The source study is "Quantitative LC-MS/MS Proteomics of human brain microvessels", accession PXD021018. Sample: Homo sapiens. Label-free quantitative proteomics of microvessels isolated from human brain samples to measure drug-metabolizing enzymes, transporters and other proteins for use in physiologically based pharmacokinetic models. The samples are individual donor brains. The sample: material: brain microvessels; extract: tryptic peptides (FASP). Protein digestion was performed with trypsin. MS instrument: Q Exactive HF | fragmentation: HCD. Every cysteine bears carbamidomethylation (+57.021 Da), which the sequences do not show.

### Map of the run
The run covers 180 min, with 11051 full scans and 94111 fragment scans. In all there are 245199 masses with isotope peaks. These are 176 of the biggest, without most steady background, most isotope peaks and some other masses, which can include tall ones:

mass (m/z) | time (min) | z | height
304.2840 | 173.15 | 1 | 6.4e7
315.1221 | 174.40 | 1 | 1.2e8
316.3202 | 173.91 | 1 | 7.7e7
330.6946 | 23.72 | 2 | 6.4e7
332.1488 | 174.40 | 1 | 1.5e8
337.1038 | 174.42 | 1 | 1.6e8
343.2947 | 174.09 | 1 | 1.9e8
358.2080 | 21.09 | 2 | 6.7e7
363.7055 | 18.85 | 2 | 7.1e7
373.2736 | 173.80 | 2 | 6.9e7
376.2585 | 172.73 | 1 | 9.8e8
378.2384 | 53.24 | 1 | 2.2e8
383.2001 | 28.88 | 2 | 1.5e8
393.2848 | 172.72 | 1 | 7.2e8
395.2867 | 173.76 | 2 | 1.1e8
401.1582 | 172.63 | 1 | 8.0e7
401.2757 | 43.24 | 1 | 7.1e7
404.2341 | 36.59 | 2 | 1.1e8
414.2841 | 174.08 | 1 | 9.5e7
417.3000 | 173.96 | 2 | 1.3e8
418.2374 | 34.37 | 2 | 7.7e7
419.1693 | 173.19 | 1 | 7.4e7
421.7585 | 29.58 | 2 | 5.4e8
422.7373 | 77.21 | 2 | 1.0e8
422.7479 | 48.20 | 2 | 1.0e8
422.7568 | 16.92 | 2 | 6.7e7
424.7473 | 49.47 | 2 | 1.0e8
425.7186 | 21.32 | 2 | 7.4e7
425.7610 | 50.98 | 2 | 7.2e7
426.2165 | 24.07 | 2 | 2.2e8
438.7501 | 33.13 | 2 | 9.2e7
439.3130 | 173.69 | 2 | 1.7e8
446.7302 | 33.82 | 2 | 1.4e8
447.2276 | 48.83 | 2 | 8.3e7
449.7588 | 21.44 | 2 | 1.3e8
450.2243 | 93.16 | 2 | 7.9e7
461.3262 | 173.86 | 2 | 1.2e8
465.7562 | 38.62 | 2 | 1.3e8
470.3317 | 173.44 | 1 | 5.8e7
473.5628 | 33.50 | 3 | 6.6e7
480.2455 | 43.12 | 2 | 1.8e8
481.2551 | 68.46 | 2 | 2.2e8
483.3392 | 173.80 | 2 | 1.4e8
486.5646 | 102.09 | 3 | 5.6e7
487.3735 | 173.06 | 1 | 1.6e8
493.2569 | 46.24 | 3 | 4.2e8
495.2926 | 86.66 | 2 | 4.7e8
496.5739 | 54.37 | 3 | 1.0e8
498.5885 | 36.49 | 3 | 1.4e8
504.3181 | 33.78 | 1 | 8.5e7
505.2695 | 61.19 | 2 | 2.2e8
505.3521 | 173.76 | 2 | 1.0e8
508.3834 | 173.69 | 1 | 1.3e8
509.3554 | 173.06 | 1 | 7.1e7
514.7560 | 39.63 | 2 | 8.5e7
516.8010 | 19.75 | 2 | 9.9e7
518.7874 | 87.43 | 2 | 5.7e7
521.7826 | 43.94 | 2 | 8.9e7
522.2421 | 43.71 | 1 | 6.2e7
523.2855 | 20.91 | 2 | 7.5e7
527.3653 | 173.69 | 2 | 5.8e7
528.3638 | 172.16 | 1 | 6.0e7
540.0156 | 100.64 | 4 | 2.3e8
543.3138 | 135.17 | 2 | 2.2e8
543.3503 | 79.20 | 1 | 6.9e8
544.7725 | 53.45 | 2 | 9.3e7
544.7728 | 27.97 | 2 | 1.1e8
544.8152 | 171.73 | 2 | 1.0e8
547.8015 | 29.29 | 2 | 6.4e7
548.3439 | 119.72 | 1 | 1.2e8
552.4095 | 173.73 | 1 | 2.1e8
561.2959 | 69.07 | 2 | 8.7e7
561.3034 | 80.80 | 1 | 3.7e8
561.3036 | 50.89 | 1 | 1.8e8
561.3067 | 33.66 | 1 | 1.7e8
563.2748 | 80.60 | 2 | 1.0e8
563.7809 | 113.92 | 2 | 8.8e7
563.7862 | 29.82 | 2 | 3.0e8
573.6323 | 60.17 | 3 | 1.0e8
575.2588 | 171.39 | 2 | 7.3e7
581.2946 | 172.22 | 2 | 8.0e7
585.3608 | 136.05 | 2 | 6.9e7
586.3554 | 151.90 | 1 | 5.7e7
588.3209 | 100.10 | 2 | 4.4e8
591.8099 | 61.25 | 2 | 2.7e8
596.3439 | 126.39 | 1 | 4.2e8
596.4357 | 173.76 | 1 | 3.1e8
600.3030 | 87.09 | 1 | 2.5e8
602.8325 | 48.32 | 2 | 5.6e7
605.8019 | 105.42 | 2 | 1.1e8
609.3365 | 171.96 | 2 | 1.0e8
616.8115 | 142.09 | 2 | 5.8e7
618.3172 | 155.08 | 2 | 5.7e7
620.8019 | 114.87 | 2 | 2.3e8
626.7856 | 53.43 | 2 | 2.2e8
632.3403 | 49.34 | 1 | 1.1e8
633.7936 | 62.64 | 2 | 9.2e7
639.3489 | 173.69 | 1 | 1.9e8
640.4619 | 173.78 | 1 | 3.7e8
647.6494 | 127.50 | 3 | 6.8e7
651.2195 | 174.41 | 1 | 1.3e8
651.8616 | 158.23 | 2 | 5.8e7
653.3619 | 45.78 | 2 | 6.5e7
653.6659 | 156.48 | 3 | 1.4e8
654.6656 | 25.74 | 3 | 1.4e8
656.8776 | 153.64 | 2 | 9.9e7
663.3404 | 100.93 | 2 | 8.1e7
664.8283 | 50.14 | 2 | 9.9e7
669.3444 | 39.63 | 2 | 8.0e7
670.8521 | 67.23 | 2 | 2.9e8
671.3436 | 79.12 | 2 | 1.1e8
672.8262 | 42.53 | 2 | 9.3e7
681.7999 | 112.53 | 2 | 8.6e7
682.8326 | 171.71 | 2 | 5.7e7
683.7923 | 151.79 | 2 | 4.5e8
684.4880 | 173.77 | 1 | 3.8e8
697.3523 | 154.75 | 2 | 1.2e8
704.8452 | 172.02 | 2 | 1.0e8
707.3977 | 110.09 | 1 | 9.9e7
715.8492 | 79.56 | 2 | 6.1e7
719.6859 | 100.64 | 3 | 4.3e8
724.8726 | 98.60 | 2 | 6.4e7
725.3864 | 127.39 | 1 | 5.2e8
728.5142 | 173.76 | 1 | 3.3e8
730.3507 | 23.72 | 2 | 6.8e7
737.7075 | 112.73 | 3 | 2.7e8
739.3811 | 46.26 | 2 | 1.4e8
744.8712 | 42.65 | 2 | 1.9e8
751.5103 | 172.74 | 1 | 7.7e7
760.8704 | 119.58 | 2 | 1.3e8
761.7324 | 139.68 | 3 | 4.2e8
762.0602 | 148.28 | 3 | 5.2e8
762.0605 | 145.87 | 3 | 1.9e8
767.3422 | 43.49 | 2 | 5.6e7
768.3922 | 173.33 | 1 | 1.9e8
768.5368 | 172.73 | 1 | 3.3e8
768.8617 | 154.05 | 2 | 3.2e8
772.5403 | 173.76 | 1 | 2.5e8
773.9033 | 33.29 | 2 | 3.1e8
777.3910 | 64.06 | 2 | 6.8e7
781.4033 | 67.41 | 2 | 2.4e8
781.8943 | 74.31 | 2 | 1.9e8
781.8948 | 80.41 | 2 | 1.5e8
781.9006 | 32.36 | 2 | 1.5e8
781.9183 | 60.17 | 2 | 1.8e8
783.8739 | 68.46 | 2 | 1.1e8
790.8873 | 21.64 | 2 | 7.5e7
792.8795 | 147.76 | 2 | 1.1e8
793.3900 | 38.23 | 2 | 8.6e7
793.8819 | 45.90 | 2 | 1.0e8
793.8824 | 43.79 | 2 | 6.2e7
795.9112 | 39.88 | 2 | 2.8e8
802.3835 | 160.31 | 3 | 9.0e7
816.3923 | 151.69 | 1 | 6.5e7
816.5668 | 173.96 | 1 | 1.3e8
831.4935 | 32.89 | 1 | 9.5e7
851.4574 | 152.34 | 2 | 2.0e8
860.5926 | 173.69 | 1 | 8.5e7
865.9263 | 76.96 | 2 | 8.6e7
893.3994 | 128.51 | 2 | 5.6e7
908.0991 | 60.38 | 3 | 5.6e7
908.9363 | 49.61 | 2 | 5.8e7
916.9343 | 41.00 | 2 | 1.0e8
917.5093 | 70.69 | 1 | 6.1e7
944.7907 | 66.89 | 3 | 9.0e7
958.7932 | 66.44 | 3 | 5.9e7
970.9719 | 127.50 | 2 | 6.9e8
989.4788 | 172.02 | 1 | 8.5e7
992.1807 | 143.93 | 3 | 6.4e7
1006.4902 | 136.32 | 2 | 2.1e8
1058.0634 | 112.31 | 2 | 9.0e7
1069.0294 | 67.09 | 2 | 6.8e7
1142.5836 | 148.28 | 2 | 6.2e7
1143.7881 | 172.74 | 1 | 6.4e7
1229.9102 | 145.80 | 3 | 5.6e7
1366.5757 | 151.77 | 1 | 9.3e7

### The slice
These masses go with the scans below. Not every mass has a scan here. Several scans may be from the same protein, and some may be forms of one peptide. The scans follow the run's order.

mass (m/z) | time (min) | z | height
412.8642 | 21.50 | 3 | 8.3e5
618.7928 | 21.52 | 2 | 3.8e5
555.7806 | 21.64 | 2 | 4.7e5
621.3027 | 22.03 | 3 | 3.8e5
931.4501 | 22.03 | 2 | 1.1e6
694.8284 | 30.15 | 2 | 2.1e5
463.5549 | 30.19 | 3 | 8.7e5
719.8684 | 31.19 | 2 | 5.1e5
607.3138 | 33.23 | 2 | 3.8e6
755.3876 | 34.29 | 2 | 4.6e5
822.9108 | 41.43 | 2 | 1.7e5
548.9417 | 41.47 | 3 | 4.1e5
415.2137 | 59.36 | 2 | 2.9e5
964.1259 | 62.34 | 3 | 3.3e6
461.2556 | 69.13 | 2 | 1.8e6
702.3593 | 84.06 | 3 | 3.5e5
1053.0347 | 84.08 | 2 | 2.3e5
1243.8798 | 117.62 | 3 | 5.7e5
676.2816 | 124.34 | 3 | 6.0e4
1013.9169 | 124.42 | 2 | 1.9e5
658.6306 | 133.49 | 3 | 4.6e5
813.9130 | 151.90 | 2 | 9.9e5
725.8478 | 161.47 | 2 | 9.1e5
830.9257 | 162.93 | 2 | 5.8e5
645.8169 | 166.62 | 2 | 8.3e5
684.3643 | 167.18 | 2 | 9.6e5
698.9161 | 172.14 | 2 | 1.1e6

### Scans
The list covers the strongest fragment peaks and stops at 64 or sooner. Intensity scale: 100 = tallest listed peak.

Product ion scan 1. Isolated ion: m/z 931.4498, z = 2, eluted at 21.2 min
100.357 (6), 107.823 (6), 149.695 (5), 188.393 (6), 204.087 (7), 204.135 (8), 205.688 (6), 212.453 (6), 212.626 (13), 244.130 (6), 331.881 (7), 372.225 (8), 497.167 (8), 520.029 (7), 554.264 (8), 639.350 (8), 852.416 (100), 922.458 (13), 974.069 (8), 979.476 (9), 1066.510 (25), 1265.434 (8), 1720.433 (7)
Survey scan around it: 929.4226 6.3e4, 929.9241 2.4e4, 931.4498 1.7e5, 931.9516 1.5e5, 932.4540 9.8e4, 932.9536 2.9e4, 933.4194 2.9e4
Match: TGP(ox)P(ox)GPSGISGP(ox)P(ox)GPP(ox)GPAGK (0.15) or TGPP(ox)GP(ox)SGISGP(ox)P(ox)GPP(ox)GPAGK (0.15)
The peaks do not settle the modification site.
Peak assignments under the best match: 204.14 y(2); 372.23 y(4); 639.35 y(7); 922.46 y(10); 979.48 y(11); 1066.51 y(12); 852.42 y(19) 2+; 244.13 a(3)

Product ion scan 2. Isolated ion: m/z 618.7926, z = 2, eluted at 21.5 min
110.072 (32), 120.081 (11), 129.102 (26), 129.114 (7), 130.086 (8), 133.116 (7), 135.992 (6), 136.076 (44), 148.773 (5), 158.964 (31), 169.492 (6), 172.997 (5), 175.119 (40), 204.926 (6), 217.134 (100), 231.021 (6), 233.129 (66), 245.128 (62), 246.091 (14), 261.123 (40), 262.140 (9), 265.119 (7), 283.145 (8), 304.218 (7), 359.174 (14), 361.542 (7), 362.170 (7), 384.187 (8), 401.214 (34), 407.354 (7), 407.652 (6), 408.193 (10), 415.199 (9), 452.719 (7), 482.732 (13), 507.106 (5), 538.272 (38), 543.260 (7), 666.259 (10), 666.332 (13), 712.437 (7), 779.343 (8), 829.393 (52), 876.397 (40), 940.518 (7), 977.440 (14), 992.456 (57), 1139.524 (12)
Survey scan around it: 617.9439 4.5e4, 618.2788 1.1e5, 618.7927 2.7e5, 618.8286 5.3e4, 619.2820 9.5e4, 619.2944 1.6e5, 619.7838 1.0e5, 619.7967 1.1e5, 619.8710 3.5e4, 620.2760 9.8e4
Match: PFYYQHPER (0.99)
Peak assignments: 175.12 y(1); 401.21 y(3); 538.27 y(4); 666.33 y(5); 829.39 y(6); 415.20 y(6) 2+; 992.46 y(7); 1139.52 y(8); 245.13 b(2); 408.19 b(3); 384.19 y(3)-NH3; 261.12 y(4)-NH3 2+; 217.13 a(2); 110.07 Imm-H; 120.08 Imm-F; 129.11 Imm-R; 136.08 Imm-Y

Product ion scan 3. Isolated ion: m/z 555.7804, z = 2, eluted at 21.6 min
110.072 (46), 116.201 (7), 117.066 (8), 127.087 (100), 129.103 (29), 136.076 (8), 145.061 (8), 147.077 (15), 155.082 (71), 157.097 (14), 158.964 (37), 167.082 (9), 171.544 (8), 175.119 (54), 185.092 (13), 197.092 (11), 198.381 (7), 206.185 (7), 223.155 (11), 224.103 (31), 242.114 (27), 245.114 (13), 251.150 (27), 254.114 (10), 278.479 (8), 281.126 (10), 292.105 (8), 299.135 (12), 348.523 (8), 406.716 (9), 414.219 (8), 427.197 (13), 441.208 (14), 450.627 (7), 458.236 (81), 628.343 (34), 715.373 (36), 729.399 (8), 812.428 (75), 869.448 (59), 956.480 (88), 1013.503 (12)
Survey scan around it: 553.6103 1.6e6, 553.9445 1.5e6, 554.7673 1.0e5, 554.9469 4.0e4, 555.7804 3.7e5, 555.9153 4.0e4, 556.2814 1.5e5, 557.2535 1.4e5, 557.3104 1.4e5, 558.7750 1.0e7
Match: GPSGPSGLPGER (0.99)
Peak assignments: 175.12 y(1); 458.24 y(4); 628.34 y(6); 715.37 y(7); 812.43 y(8); 406.72 y(8) 2+; 869.45 y(9); 956.48 y(10); 155.08 b(2); 242.11 b(3); 299.14 b(4); 441.21 y(4)-NH3; 224.10 b(3)-H2O; 281.13 b(4)-H2O; 127.09 a(2); 117.07 internal-SG-CO; 145.06 internal-SG; 157.10 internal-PS-CO; 167.08 internal-PS-H2O; 185.09 internal-PS

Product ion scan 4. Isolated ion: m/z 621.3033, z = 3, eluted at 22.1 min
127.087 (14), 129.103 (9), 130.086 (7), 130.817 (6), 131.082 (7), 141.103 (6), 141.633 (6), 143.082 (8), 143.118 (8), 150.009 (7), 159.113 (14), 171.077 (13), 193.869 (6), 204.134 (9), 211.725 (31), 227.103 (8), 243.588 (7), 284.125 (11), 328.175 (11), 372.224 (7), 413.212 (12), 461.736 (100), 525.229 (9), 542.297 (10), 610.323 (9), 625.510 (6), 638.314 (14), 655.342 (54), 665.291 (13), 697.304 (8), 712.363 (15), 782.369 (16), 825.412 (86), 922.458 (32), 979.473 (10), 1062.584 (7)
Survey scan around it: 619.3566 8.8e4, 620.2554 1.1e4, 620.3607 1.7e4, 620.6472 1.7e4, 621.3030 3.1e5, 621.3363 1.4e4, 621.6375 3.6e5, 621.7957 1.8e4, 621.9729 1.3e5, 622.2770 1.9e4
Match: TGP(ox)P(ox)GPSGISGPP(ox)GP(ox)P(ox)GPAGK (0.20) or TGPP(ox)GP(ox)SGISGPP(ox)GP(ox)P(ox)GPAGK (0.20)
The peaks do not settle the modification site.
Peak assignments under the best match: 204.13 y(2); 372.22 y(4); 542.30 y(6); 655.34 y(7); 328.18 y(7) 2+; 712.36 y(8); 825.41 y(9); 413.21 y(9) 2+; 922.46 y(10); 461.74 y(10) 2+; 129.10 y(1)-H2O; 130.09 y(1)-NH3; 638.31 y(7)-NH3; 665.29 b(8)-H2O; 131.08 a(2); 143.08 internal-GP(ox)-CO; 171.08 internal-GP(ox); 227.10 internal-P(ox)P(ox); 284.13 internal-GP(ox)P(ox); 525.23 internal-P(ox)P(ox)GPSG

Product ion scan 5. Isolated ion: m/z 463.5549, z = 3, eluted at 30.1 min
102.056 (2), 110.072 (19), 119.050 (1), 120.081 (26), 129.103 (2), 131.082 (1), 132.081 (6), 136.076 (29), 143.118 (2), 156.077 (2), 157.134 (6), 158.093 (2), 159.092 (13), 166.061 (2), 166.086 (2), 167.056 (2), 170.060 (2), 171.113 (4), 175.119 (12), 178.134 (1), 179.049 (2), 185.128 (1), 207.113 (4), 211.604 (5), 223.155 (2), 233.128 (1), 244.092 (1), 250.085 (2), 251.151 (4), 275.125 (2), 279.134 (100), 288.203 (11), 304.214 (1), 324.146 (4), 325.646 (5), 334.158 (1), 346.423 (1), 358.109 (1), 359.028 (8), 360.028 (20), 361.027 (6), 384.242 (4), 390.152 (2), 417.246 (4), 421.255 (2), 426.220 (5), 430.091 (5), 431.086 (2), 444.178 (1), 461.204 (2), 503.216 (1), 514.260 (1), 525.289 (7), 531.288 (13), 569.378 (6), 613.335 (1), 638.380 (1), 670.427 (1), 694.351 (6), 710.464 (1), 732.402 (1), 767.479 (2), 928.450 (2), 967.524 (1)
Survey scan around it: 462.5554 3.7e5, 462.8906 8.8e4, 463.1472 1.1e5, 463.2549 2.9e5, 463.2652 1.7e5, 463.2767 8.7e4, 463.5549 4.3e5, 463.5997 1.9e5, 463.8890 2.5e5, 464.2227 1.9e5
Match: WHHSFYNELR (0.99)
Peak assignments: 175.12 y(1); 288.20 y(2); 417.25 y(3); 531.29 y(4); 694.35 y(5); 928.45 y(7); 324.15 b(2); 461.20 b(3); 158.09 y(1)-NH3; 514.26 y(4)-NH3; 102.06 Imm-E; 110.07 Imm-H; 120.08 Imm-F; 136.08 Imm-Y; 159.09 Imm-W

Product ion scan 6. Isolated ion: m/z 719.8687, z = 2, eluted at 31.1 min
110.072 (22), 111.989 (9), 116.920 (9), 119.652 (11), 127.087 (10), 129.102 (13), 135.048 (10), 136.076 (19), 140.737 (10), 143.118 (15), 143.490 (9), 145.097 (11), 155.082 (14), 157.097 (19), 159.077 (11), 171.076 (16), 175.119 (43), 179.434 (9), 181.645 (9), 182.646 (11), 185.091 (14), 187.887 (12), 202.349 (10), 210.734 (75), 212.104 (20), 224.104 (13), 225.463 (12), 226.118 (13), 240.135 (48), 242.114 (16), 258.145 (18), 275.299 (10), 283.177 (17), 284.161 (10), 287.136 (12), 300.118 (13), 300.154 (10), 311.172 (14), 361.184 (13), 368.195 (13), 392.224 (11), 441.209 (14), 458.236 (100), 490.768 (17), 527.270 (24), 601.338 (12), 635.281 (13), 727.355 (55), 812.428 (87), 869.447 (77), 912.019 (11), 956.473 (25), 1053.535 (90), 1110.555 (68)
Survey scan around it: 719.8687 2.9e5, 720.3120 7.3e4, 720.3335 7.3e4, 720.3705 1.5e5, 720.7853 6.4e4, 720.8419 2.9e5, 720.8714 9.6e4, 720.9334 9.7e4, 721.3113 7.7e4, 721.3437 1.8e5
Against scan 3, this peptide measures about 328.18 Da heavier. Recurring here: scan 3's y(1), y(4), y(8), y(9) and y(10).
Match: VGTAGPSGPSGLPGER (0.99)
Peak assignments: 175.12 y(1); 361.18 y(3); 458.24 y(4); 812.43 y(8); 869.45 y(9); 956.47 y(10); 1053.54 y(11); 527.27 y(11) 2+; 1110.56 y(12); 157.10 b(2); 258.15 b(3); 287.14 y(2)-NH3; 441.21 y(4)-NH3; 240.14 b(3)-H2O; 311.17 b(4)-H2O; 368.20 b(5)-H2O; 129.10 a(2); 127.09 internal-GP-CO; 155.08 internal-GP; 159.08 internal-GT; 185.09 internal-PS; 224.10 internal-GPS-H2O; 226.12 internal-AGP; 242.11 internal-GPS

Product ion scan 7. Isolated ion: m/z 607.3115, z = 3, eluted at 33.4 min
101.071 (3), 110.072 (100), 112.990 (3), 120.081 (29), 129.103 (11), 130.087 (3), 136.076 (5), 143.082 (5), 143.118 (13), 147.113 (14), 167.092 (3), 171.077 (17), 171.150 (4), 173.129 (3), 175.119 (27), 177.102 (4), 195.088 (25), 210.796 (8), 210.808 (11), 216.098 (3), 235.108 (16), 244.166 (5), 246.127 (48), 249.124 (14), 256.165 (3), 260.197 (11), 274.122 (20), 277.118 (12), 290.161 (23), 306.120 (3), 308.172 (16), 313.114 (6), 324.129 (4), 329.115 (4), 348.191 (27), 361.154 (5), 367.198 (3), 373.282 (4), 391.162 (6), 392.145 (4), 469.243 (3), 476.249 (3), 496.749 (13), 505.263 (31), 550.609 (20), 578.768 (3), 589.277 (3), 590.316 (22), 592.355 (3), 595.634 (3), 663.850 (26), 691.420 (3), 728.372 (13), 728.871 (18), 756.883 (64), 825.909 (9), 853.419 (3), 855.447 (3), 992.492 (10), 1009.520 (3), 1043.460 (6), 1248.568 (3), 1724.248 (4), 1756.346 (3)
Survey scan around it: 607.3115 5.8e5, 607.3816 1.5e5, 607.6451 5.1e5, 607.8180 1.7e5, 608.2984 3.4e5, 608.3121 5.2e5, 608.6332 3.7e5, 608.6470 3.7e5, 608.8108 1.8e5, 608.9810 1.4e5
Match: GLHGEFGLP(ox)GPAGPRGER (0.20) or GLHGEFGLPGP(ox)AGPRGER (0.10) or GLHGEFGLPGPAGP(ox)RGER (0.10)
The peaks do not settle the modification site.
Peak assignments under the best match: 175.12 y(1); 1009.52 y(10); 505.26 y(10) 2+; 590.32 y(12) 2+; 663.85 y(13) 2+; 728.37 y(14) 2+; 756.88 y(15) 2+; 550.61 y(16) 3+; 308.17 b(3); 992.49 y(10)-NH3; 496.75 y(10)-NH3 2+; 290.16 b(3)-H2O; 143.12 a(2); 143.08 internal-P(ox)G-CO; 167.09 internal-HG-CO; 171.08 internal-P(ox)G; 195.09 internal-HG; 249.12 internal-EF-CO; 277.12 internal-EF; 306.12 internal-HGE-H2O; 324.13 internal-HGE; 391.16 internal-GEFG; 110.07 Imm-H; 120.08 Imm-F; 728.87 y(14) 2+ isotope

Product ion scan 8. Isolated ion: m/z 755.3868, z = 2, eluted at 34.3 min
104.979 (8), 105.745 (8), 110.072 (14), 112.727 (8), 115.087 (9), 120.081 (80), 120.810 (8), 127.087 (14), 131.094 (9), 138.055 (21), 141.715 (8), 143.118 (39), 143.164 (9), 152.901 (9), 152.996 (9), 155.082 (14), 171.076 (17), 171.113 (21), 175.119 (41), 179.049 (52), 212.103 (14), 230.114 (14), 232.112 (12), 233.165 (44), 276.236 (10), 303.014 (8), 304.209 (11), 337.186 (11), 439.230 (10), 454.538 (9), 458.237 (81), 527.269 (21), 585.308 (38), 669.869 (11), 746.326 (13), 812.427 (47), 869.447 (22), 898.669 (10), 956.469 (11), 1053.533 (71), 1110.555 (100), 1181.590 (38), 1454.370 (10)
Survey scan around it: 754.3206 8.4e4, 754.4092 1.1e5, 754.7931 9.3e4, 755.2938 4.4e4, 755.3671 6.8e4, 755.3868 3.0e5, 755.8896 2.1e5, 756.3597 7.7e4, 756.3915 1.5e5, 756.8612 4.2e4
Relative to scan 6, the neutral mass is about 71.04 Da heavier. Recurring here: scan 6's y(1), y(4), y(8), y(9), y(11), y(11) 2+ and y(12).
Match: AVGTAGPSGPSGLPGER (0.99)
Peak assignments: 175.12 y(1); 458.24 y(4); 812.43 y(8); 869.45 y(9); 1053.53 y(11); 527.27 y(11) 2+; 1110.56 y(12); 1181.59 y(13); 171.11 b(2); 439.23 b(6)-H2O; 143.12 a(2); 127.09 internal-GP-CO; 155.08 internal-GP; 212.10 internal-GTA-H2O; 230.11 internal-GTA

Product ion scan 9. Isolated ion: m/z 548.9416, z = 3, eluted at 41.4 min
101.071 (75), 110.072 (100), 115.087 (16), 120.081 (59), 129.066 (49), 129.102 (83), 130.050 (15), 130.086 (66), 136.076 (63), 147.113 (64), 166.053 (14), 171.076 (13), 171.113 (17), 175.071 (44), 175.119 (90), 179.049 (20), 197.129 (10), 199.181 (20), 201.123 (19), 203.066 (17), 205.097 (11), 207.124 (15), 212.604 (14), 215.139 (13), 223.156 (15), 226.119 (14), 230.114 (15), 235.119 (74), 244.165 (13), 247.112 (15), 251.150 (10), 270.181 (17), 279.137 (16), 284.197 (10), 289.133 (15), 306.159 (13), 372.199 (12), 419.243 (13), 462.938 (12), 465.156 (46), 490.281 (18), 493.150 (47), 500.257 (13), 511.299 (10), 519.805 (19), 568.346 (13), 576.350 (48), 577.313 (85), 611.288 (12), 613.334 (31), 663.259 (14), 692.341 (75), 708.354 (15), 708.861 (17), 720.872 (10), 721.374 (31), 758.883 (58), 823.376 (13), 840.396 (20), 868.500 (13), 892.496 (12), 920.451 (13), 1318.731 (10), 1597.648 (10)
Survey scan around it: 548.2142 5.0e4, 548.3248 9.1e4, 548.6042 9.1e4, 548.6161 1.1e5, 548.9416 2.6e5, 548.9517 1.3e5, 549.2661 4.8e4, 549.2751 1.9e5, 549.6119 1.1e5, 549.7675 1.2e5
Match: GATNRPQDLDSAIMR (0.99)
Peak assignments: 175.12 y(1); 306.16 y(2); 419.24 y(3); 490.28 y(4); 577.31 y(5); 692.34 y(6); 920.45 y(8); 708.35 y(12) 2+; 758.88 y(13) 2+; 129.07 b(2); 230.11 b(3); 500.26 b(5); 840.40 b(8); 289.13 y(2)-NH3; 823.38 b(8)-NH3; 101.07 a(2); 372.20 internal-TNR; 708.86 y(12) 2+ isotope

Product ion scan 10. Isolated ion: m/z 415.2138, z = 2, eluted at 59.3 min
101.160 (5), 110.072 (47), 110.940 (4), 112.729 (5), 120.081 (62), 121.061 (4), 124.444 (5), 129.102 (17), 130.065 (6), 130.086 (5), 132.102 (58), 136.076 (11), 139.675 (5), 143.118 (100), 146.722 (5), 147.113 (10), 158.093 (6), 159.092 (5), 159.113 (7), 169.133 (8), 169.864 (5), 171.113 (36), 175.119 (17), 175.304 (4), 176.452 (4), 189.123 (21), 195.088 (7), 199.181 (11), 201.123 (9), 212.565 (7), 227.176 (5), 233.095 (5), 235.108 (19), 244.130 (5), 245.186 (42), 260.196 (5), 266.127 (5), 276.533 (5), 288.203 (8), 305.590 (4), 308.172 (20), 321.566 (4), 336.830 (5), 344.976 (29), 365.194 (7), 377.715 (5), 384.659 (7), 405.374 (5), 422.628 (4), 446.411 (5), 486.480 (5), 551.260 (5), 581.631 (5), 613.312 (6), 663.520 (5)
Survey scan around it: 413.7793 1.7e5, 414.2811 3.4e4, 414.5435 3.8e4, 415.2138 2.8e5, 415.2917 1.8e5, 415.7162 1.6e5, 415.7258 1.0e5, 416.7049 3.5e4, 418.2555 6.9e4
Match: GLHGEFGL (0.95)
Peak assignments: 132.10 y(1); 189.12 y(2); 171.11 b(2); 308.17 b(3); 365.19 b(4); 143.12 a(2); 195.09 internal-HG; 110.07 Imm-H; 120.08 Imm-F

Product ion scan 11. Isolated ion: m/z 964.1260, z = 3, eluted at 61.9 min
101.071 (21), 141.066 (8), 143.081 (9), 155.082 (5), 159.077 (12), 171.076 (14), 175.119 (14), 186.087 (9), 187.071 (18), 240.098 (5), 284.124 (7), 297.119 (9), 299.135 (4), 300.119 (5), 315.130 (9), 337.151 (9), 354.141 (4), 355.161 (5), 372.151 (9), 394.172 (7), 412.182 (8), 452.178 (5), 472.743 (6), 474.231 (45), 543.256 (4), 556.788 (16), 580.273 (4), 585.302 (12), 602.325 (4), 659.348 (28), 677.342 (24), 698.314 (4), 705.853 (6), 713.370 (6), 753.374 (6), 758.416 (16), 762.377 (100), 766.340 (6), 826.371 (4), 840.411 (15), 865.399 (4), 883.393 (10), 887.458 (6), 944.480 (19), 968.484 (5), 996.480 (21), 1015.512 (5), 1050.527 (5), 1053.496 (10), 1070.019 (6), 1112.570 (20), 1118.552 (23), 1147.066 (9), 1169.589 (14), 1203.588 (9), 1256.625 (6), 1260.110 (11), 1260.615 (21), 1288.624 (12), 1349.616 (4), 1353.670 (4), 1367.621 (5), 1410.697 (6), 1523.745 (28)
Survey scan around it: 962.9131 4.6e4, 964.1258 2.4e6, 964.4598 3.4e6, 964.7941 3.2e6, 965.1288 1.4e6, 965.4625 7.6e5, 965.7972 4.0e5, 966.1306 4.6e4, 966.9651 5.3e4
Match: GEQGP(ox)P(ox)GPP(ox)GFQGLP(ox)GPSGPAGEVGKP(ox)GER (0.75)
Peak assignments: 175.12 y(1); 474.23 y(4); 602.33 y(5); 659.35 y(6); 758.42 y(7); 887.46 y(8); 944.48 y(9); 472.74 y(9) 2+; 1015.51 y(10); 1112.57 y(11); 556.79 y(11) 2+; 1169.59 y(12); 585.30 y(12) 2+; 1256.63 y(13); 1353.67 y(14); 677.34 y(14) 2+; 1410.70 y(15); 705.85 y(15) 2+; 1523.75 y(16); 762.38 y(16) 2+; 1070.02 y(22) 2+; 1118.55 y(23) 2+; 1147.07 y(24) 2+; 1203.59 y(25) 2+; 1260.11 y(26) 2+; 1288.62 y(27) 2+; 187.07 b(2); 315.13 b(3); 372.15 b(4); 1367.62 b(14); 753.37 y(16)-H2O 2+; 297.12 b(3)-H2O; 354.14 b(4)-H2O; 1349.62 b(14)-H2O; 159.08 a(2); 143.08 internal-GP(ox)-CO; 155.08 internal-GP; 171.08 internal-GP(ox); 186.09 internal-QG; 284.12 internal-GP(ox)P(ox); 299.14 internal-QGP(ox); 300.12 internal-P(ox)GE; 355.16 internal-P(ox)GPS; 412.18 internal-QGP(ox)P(ox); 543.26 internal-PP(ox)GFQ; 101.07 Imm-Q; 1260.62 y(26) 2+ isotope

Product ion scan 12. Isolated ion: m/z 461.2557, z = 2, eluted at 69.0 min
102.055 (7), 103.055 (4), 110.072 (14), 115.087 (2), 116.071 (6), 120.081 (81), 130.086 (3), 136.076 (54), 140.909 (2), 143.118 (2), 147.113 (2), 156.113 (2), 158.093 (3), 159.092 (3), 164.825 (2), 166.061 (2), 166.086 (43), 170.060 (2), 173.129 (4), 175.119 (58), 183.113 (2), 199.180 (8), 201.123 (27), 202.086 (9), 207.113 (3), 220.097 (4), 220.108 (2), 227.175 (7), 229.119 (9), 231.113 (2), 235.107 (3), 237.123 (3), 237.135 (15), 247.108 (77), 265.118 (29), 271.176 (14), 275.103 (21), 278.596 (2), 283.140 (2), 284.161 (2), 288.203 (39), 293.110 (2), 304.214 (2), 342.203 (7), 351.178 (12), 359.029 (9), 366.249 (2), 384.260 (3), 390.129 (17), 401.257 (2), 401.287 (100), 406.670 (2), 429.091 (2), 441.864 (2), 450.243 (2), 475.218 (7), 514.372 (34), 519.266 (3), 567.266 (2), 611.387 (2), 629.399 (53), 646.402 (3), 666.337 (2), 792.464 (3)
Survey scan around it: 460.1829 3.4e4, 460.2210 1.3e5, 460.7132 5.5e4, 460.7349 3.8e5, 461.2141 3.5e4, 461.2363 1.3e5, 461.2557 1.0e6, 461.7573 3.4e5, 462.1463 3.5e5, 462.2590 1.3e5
Match: EYDILIR (0.99)
Peak assignments: 175.12 y(1); 288.20 y(2); 401.29 y(3); 514.37 y(4); 629.40 y(5); 792.46 y(6); 293.11 b(2); 158.09 y(1)-NH3; 271.18 y(2)-NH3; 384.26 y(3)-NH3; 611.39 y(5)-H2O; 275.10 b(2)-H2O; 390.13 b(3)-H2O; 102.06 a(1); 265.12 a(2); 199.18 internal-IL-CO; 201.12 internal-DI-CO; 227.18 internal-IL; 229.12 internal-DI; 342.20 internal-DIL; 136.08 Imm-Y

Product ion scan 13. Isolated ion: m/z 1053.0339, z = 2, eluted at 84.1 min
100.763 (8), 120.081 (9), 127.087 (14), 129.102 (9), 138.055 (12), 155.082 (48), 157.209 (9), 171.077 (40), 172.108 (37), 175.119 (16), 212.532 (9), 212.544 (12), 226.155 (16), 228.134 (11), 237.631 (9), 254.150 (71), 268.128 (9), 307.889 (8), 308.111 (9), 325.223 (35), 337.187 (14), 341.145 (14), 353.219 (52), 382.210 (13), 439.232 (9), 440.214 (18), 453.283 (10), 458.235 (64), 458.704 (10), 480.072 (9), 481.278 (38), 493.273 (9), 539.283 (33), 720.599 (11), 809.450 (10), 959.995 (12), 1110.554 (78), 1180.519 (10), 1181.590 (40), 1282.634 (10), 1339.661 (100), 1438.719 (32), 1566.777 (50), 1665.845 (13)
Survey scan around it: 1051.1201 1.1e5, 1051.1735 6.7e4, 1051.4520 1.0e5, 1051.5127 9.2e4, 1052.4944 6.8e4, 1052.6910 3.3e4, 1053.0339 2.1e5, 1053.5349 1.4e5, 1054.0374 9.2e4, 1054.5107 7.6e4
Against scan 8, the neutral mass is about 595.29 Da heavier. Shared peaks include scan 8's y(1), y(4), y(12) and y(13).
Match: GEPGVVGAVGTAGPSGPSGLPGER (0.90)
Peak assignments: 175.12 y(1); 458.24 y(4); 1110.55 y(12); 1181.59 y(13); 1282.63 y(14); 1339.66 y(15); 1438.72 y(16); 1566.78 y(18); 1665.85 y(19); 960.00 y(22) 2+; 341.15 b(4); 440.21 b(5); 539.28 b(6); 127.09 internal-PG-CO; 155.08 internal-PG; 228.13 internal-VGA; 254.15 internal-PGV; 353.22 internal-PGVV; 481.28 internal-PGVVGA

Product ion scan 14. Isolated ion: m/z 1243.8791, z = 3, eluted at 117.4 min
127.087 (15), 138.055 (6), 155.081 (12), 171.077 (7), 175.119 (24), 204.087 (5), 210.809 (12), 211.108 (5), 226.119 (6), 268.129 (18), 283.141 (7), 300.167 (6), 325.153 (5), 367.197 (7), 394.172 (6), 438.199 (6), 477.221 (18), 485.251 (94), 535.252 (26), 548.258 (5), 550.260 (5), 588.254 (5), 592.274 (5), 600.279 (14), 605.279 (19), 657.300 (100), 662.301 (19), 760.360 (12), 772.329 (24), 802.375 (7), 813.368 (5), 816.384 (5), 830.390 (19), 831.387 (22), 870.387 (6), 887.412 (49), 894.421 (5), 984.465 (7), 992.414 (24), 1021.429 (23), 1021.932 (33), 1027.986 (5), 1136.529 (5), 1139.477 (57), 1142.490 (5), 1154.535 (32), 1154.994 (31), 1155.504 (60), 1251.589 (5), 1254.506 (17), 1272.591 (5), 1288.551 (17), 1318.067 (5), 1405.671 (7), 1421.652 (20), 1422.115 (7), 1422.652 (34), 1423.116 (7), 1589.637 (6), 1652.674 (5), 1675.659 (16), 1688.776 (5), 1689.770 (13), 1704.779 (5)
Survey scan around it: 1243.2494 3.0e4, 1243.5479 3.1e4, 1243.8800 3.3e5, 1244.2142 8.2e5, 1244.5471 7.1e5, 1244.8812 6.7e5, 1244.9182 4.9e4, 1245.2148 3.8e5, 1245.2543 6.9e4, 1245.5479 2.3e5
Match: GPQGHQGPAGPP(ox)GPP(ox)GPP(ox)GP(ox)PGVSGGGYDFGYDGDFYR (0.65)
Peak assignments: 175.12 y(1); 485.25 y(3); 600.28 y(4); 657.30 y(5); 772.33 y(6); 992.41 y(8); 1139.48 y(9); 1254.51 y(10); 1675.66 y(15); 1021.43 y(19) 2+; 1154.99 y(22) 2+; 1288.55 y(25) 2+; 1422.12 y(28) 2+; 155.08 b(2); 283.14 b(3); 477.22 b(5); 605.28 b(6); 662.30 b(7); 830.39 b(9); 887.41 b(10); 984.47 b(11); 1154.54 b(13); 1251.59 b(14); 1421.65 b(16); 816.38 b(18) 2+; 1688.78 b(19); 1027.99 b(23) 2+; 588.25 b(6)-NH3; 813.37 b(9)-NH3; 870.39 b(10)-NH3; 1136.53 b(13)-H2O; 127.09 a(2); 171.08 internal-P(ox)G; 211.11 internal-PP(ox); 226.12 internal-PQ; 268.13 internal-GPP(ox); 325.15 internal-GPP(ox)G; 367.20 internal-P(ox)PGV; 438.20 internal-P(ox)GPP(ox)G; 535.25 internal-PP(ox)GPP(ox)G; 548.26 internal-PQGHQ; 1021.93 y(19) 2+ isotope; 1155.50 y(22) 2+ isotope; 1422.65 b(16) isotope

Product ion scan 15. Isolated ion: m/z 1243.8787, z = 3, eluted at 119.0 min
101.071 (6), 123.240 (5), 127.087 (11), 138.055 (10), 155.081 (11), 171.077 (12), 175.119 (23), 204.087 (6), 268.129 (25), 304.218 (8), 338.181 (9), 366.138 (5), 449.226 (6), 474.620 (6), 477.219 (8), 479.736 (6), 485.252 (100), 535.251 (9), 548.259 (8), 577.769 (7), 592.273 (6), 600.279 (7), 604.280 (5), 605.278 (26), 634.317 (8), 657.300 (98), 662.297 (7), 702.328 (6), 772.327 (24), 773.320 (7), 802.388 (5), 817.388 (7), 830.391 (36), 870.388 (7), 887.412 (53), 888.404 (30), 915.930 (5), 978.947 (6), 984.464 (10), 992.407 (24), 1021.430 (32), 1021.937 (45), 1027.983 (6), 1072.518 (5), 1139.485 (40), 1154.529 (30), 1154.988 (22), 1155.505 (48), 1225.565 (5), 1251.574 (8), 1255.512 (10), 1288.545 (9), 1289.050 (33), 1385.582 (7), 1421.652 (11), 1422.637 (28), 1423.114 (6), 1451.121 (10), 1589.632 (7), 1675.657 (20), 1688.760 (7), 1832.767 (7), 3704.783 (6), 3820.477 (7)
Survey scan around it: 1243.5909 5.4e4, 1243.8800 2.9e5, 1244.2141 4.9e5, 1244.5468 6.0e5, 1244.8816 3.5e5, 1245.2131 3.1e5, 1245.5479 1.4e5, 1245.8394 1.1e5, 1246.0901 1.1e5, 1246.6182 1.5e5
Match: GPQGHQGPAGPP(ox)GPP(ox)GP(ox)PGPP(ox)GVSGGGYDFGYDGDFYR (0.35) or GPQGHQGPAGPP(ox)GPP(ox)GPP(ox)GP(ox)PGVSGGGYDFGYDGDFYR (0.35)
The peaks do not settle the modification site.
Peak assignments under the best match: 175.12 y(1); 338.18 y(2); 485.25 y(3); 600.28 y(4); 657.30 y(5); 772.33 y(6); 992.41 y(8); 1139.49 y(9); 1675.66 y(15); 1021.43 y(19) 2+; 1154.99 y(22) 2+; 1288.55 y(25) 2+; 155.08 b(2); 477.22 b(5); 605.28 b(6); 662.30 b(7); 830.39 b(9); 887.41 b(10); 984.46 b(11); 1154.53 b(13); 577.77 b(13) 2+; 1251.57 b(14); 1421.65 b(16); 1688.76 b(19); 1027.98 b(23) 2+; 870.39 b(10)-NH3; 702.33 b(16)-H2O 2+; 127.09 a(2); 449.23 a(5); 171.08 internal-P(ox)G; 268.13 internal-GPP(ox); 535.25 internal-PP(ox)GPP(ox)G; 548.26 internal-PQGHQ; 101.07 Imm-Q; 1021.94 y(19) 2+ isotope

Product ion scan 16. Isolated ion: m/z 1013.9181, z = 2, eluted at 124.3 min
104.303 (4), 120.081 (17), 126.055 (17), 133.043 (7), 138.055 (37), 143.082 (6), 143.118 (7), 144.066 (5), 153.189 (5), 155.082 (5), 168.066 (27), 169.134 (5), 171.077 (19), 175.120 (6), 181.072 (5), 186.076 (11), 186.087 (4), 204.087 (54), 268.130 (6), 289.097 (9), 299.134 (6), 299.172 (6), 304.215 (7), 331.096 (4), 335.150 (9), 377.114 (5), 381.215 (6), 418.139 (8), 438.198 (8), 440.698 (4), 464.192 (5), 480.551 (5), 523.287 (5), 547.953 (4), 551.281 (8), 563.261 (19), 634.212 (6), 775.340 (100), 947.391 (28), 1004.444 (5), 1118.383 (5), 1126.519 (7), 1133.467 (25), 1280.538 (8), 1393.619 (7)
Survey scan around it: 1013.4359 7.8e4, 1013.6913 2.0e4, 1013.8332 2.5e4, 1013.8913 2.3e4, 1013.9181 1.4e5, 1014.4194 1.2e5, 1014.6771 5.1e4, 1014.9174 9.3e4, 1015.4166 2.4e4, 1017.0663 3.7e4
Match: SECQELFWGDPDVECR (0.99)
Peak assignments: 175.12 y(1); 335.15 y(2); 464.19 y(3); 563.26 y(4); 775.34 y(6); 947.39 y(8); 1133.47 y(9); 1280.54 y(10); 1393.62 y(11); 377.11 b(3); 634.21 b(5); 289.10 internal-CQ; 418.14 internal-ECQ; 120.08 Imm-F; 133.04 Imm-C(cam)

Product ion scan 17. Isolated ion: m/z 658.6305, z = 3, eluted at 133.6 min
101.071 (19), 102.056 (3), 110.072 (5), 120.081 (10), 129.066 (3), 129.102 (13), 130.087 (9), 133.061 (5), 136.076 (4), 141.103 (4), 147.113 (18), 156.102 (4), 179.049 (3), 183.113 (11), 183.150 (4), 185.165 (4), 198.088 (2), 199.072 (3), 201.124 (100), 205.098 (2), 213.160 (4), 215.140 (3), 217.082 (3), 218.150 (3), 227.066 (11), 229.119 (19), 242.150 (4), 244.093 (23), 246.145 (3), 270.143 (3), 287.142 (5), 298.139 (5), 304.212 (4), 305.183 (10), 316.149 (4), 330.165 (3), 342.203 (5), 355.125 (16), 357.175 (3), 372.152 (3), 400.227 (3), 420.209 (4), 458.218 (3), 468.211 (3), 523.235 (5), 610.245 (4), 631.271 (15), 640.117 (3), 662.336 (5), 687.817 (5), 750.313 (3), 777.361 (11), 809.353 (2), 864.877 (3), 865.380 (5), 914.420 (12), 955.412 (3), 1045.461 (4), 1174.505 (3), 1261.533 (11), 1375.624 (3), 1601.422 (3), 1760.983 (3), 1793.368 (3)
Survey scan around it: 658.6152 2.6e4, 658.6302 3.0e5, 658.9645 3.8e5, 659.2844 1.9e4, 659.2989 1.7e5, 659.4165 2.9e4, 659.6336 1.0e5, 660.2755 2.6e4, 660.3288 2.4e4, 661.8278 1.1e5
Match: DLQDQLSEMHDELDSAK (0.99)
Peak assignments: 147.11 y(1); 218.15 y(2); 305.18 y(3); 420.21 y(4); 662.34 y(6); 777.36 y(7); 914.42 y(8); 1045.46 y(9); 523.24 y(9) 2+; 1174.51 y(10); 1261.53 y(11); 631.27 y(11) 2+; 687.82 y(12) 2+; 809.35 y(14) 2+; 229.12 b(2); 357.18 b(3); 129.10 y(1)-H2O; 130.09 y(1)-NH3; 864.88 y(15)-NH3 2+; 201.12 a(2); 199.07 internal-SE-H2O; 217.08 internal-SE; 242.15 internal-LQ; 244.09 internal-QD; 298.14 internal-LDS-H2O; 316.15 internal-LDS; 330.17 internal-LSE; 372.15 internal-QDQ; 101.07 Imm-Q; 102.06 Imm-E; 110.07 Imm-H; 865.38 y(15)-NH3 2+ isotope

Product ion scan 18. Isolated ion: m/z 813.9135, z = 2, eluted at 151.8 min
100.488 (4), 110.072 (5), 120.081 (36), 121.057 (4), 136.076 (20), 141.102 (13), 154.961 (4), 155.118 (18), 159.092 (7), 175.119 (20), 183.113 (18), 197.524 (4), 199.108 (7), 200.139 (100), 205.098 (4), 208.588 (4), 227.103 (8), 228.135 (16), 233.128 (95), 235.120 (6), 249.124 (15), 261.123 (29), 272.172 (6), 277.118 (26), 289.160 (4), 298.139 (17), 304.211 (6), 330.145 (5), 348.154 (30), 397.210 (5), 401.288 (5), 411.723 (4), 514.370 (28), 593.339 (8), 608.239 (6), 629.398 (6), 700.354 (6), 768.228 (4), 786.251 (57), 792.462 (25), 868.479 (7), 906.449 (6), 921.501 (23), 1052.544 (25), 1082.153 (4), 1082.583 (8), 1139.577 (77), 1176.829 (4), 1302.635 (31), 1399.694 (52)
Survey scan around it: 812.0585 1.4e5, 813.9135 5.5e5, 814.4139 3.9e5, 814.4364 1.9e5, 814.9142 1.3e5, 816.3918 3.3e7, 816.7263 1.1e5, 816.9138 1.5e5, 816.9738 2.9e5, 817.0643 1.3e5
Compared with scan 12, the neutral mass is about 705.32 Da heavier. Shared peaks include that scan's y(1), y(3), y(4), y(5) and y(6).
Match: NIPYSMEYDILIR (0.99)
Peak assignments: 175.12 y(1); 401.29 y(3); 514.37 y(4); 629.40 y(5); 792.46 y(6); 921.50 y(7); 1052.54 y(8); 1139.58 y(9); 1302.64 y(10); 1399.69 y(11); 700.35 y(11) 2+; 228.14 b(2); 200.14 a(2); 233.13 internal-PY-CO; 261.12 internal-PY; 330.15 internal-PYS-H2O; 348.15 internal-PYS; 608.24 internal-PYSME; 136.08 Imm-Y

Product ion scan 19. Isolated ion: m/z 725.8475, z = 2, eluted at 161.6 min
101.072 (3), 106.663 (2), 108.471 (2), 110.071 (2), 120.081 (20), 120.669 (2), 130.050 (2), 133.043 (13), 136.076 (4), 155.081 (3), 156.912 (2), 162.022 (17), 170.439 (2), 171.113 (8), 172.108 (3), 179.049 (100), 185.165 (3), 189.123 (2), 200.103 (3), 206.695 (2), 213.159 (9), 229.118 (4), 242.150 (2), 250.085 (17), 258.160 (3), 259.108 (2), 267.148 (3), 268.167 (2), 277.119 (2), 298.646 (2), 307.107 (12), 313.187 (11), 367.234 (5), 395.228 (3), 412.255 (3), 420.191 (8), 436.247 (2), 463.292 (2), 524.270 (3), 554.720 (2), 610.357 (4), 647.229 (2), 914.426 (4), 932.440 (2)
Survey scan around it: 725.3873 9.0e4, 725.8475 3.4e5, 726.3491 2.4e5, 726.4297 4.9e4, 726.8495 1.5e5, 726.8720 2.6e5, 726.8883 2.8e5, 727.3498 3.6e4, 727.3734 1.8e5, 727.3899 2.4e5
Match: QALVEFEDVLGAC (0.99)
Peak assignments: 179.05 y(1); 250.09 y(2); 307.11 y(3); 420.19 y(4); 200.10 b(2); 313.19 b(3); 412.26 b(4); 932.44 b(8); 395.23 b(4)-NH3; 524.27 b(5)-NH3; 914.43 b(8)-H2O; 101.07 a(1); 172.11 a(2); 171.11 internal-LG; 185.17 internal-LV-CO; 213.16 internal-LV; 229.12 internal-VE; 242.15 internal-LGA; 259.11 internal-EF-H2O; 277.12 internal-EF; 120.08 Imm-F; 133.04 Imm-C(cam)

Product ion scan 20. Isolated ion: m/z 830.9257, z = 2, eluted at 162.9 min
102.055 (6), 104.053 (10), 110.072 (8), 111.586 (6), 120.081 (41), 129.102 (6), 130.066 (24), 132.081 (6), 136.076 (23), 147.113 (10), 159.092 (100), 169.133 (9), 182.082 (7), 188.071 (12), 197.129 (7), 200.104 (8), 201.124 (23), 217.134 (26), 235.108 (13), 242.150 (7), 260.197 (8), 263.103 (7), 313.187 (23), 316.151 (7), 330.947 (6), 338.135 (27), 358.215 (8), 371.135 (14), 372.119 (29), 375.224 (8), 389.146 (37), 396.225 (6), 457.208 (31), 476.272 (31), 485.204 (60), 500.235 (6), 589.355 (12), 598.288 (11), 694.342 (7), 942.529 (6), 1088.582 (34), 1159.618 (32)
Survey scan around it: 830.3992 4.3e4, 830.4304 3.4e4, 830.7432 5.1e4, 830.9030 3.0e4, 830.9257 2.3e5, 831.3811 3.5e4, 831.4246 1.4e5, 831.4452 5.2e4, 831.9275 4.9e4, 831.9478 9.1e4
Match: WSDIAGLDDVITDLK (0.99)
Peak assignments: 147.11 y(1); 260.20 y(2); 375.22 y(3); 476.27 y(4); 589.36 y(5); 1088.58 y(10); 1159.62 y(11); 389.15 b(3); 129.10 y(1)-H2O; 371.14 b(3)-H2O; 242.15 internal-IAG; 316.15 internal-SDI; 159.09 Imm-W

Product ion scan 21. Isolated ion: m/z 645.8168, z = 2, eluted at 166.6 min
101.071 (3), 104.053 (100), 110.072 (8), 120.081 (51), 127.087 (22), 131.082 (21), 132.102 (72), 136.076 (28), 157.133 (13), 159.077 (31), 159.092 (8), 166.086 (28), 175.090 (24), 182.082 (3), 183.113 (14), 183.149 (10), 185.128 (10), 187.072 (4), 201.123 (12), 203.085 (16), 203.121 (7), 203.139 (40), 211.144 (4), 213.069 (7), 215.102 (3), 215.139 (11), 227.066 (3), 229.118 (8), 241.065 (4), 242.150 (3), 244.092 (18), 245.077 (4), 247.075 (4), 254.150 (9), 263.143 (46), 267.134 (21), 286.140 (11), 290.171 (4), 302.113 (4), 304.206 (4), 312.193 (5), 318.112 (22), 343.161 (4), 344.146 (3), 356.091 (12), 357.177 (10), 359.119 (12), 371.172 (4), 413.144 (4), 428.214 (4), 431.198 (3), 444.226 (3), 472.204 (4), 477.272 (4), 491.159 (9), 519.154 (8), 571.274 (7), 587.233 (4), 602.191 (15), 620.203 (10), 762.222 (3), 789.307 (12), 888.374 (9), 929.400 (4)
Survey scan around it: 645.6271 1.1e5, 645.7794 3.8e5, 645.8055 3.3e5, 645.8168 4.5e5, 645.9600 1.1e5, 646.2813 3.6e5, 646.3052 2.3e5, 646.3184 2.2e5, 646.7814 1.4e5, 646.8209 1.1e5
Match: AMDLDQDVLSAL (0.99)
Peak assignments: 132.10 y(1); 203.14 y(2); 290.17 y(3); 203.09 b(2); 318.11 b(3); 431.20 b(4); 789.31 b(7); 888.37 b(8); 185.13 y(2)-H2O; 175.09 a(2); 343.16 internal-QDV; 344.15 internal-DLD; 357.18 internal-LDQ; 359.12 internal-DQD; 472.20 internal-DLDQ; 101.07 Imm-Q; 104.05 Imm-M

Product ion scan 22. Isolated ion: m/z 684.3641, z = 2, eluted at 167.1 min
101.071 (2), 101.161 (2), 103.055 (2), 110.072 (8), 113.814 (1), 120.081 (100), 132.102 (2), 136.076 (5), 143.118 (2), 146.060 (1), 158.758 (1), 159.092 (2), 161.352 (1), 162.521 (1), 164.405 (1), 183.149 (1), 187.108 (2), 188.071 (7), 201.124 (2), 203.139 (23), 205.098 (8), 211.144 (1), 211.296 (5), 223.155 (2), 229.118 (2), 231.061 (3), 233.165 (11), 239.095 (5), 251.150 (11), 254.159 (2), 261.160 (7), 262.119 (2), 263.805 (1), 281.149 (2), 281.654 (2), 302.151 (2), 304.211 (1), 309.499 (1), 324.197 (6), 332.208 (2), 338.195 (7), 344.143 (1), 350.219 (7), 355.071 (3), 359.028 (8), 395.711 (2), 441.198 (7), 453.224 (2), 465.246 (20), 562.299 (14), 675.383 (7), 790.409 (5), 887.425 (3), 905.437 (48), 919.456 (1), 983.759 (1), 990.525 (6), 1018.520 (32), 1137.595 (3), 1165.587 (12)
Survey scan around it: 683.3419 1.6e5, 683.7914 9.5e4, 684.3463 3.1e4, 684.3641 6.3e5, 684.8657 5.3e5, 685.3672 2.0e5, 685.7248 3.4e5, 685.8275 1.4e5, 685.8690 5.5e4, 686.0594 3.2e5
Match: HLVDPIDDLFLA (0.99)
Peak assignments: 203.14 y(2); 251.15 b(2); 350.22 b(3); 465.25 b(4); 562.30 b(5); 675.38 b(6); 338.20 b(6) 2+; 790.41 b(7); 395.71 b(7) 2+; 905.44 b(8); 453.22 b(8) 2+; 1018.52 b(9); 1165.59 b(10); 332.21 b(3)-H2O; 887.43 b(8)-H2O; 223.16 a(2); 990.53 a(9); 1137.60 a(10); 183.15 internal-PI-CO; 201.12 internal-ID-CO; 211.14 internal-PI; 229.12 internal-ID; 231.06 internal-DD; 233.17 internal-LF-CO; 261.16 internal-LF; 344.14 internal-IDD; 441.20 internal-DPID; 110.07 Imm-H; 120.08 Imm-F

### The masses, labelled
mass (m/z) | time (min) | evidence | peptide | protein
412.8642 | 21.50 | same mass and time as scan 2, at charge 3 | PFYYQHPER | LAMB1
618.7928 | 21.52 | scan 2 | PFYYQHPER | LAMB1
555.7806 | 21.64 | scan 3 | GPSGPSGLPGER | COL1A2
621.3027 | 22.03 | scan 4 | TGP(ox)P(ox)GPSGISGPP(ox)GP(ox)P(ox)GPAGK (only a guess) | COL1A2, if the peptide is right
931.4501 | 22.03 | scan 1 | TGP(ox)P(ox)GPSGISGP(ox)P(ox)GPP(ox)GPAGK (only a guess) | COL1A2, if the peptide is right
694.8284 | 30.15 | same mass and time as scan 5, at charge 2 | WHHSFYNELR | ACTA2 (or a close relative)
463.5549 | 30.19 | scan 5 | WHHSFYNELR | ACTA2 (or a close relative)
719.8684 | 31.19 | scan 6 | VGTAGPSGPSGLPGER | COL1A2
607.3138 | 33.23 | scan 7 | GLHGEFGLP(ox)GPAGPRGER (only a guess) | COL1A2, if the peptide is right
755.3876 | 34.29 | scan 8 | AVGTAGPSGPSGLPGER | COL1A2
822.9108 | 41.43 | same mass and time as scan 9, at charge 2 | GATNRPQDLDSAIMR | ATAD1
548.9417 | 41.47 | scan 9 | GATNRPQDLDSAIMR | ATAD1
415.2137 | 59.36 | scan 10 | GLHGEFGL | COL1A2
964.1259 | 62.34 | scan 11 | GEQGP(ox)P(ox)GPP(ox)GFQGLP(ox)GPSGPAGEVGKP(ox)GER (uncertain) | COL1A2, if the peptide is right
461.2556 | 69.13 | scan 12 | EYDILIR | LAMB1
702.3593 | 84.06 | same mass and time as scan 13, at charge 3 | GEPGVVGAVGTAGPSGPSGLPGER | COL1A2
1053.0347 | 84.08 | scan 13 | GEPGVVGAVGTAGPSGPSGLPGER | COL1A2
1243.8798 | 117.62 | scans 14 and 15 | GPQGHQGPAGPP(ox)GPP(ox)GPP(ox)GP(ox)PGVSGGGYDFGYDGDFYR (uncertain) | COL1A2, if the peptide is right
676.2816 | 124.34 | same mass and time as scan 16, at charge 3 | SECQELFWGDPDVECR | LAMB1
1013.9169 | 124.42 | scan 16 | SECQELFWGDPDVECR | LAMB1
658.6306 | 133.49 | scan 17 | DLQDQLSEMHDELDSAK | CGNL1
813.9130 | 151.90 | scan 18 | NIPYSMEYDILIR | LAMB1
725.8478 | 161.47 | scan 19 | QALVEFEDVLGAC | HNRNPL
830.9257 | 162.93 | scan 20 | WSDIAGLDDVITDLK | ATAD1
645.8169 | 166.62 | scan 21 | AMDLDQDVLSAL | LAMB1
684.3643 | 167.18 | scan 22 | HLVDPIDDLFLA | DGLUCY
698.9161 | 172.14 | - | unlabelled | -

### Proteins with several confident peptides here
- Scans 2, 12, 16, 18 and 21: 5 peptides of Laminin subunit beta-1 (LAMB1, P07942). These scans cover residues 379-387, 603-615, 1115-1130 and 1444-1455 of its 1786 residues.
- Scans 3, 6, 8, 10 and 13: 5 peptides of Collagen alpha-2(I) chain (COL1A2, P08123). These scans cover residues 574-581 and 622-645 of its 1366 residues. Scans 1, 4, 7, 11, 14 and 15 may belong here too.
- Scans 9 and 20: 2 peptides of Outer mitochondrial transmembrane helix translocase (ATAD1, Q8NBU5). These scans cover residues 90-104 and 235-249 of its 361 residues.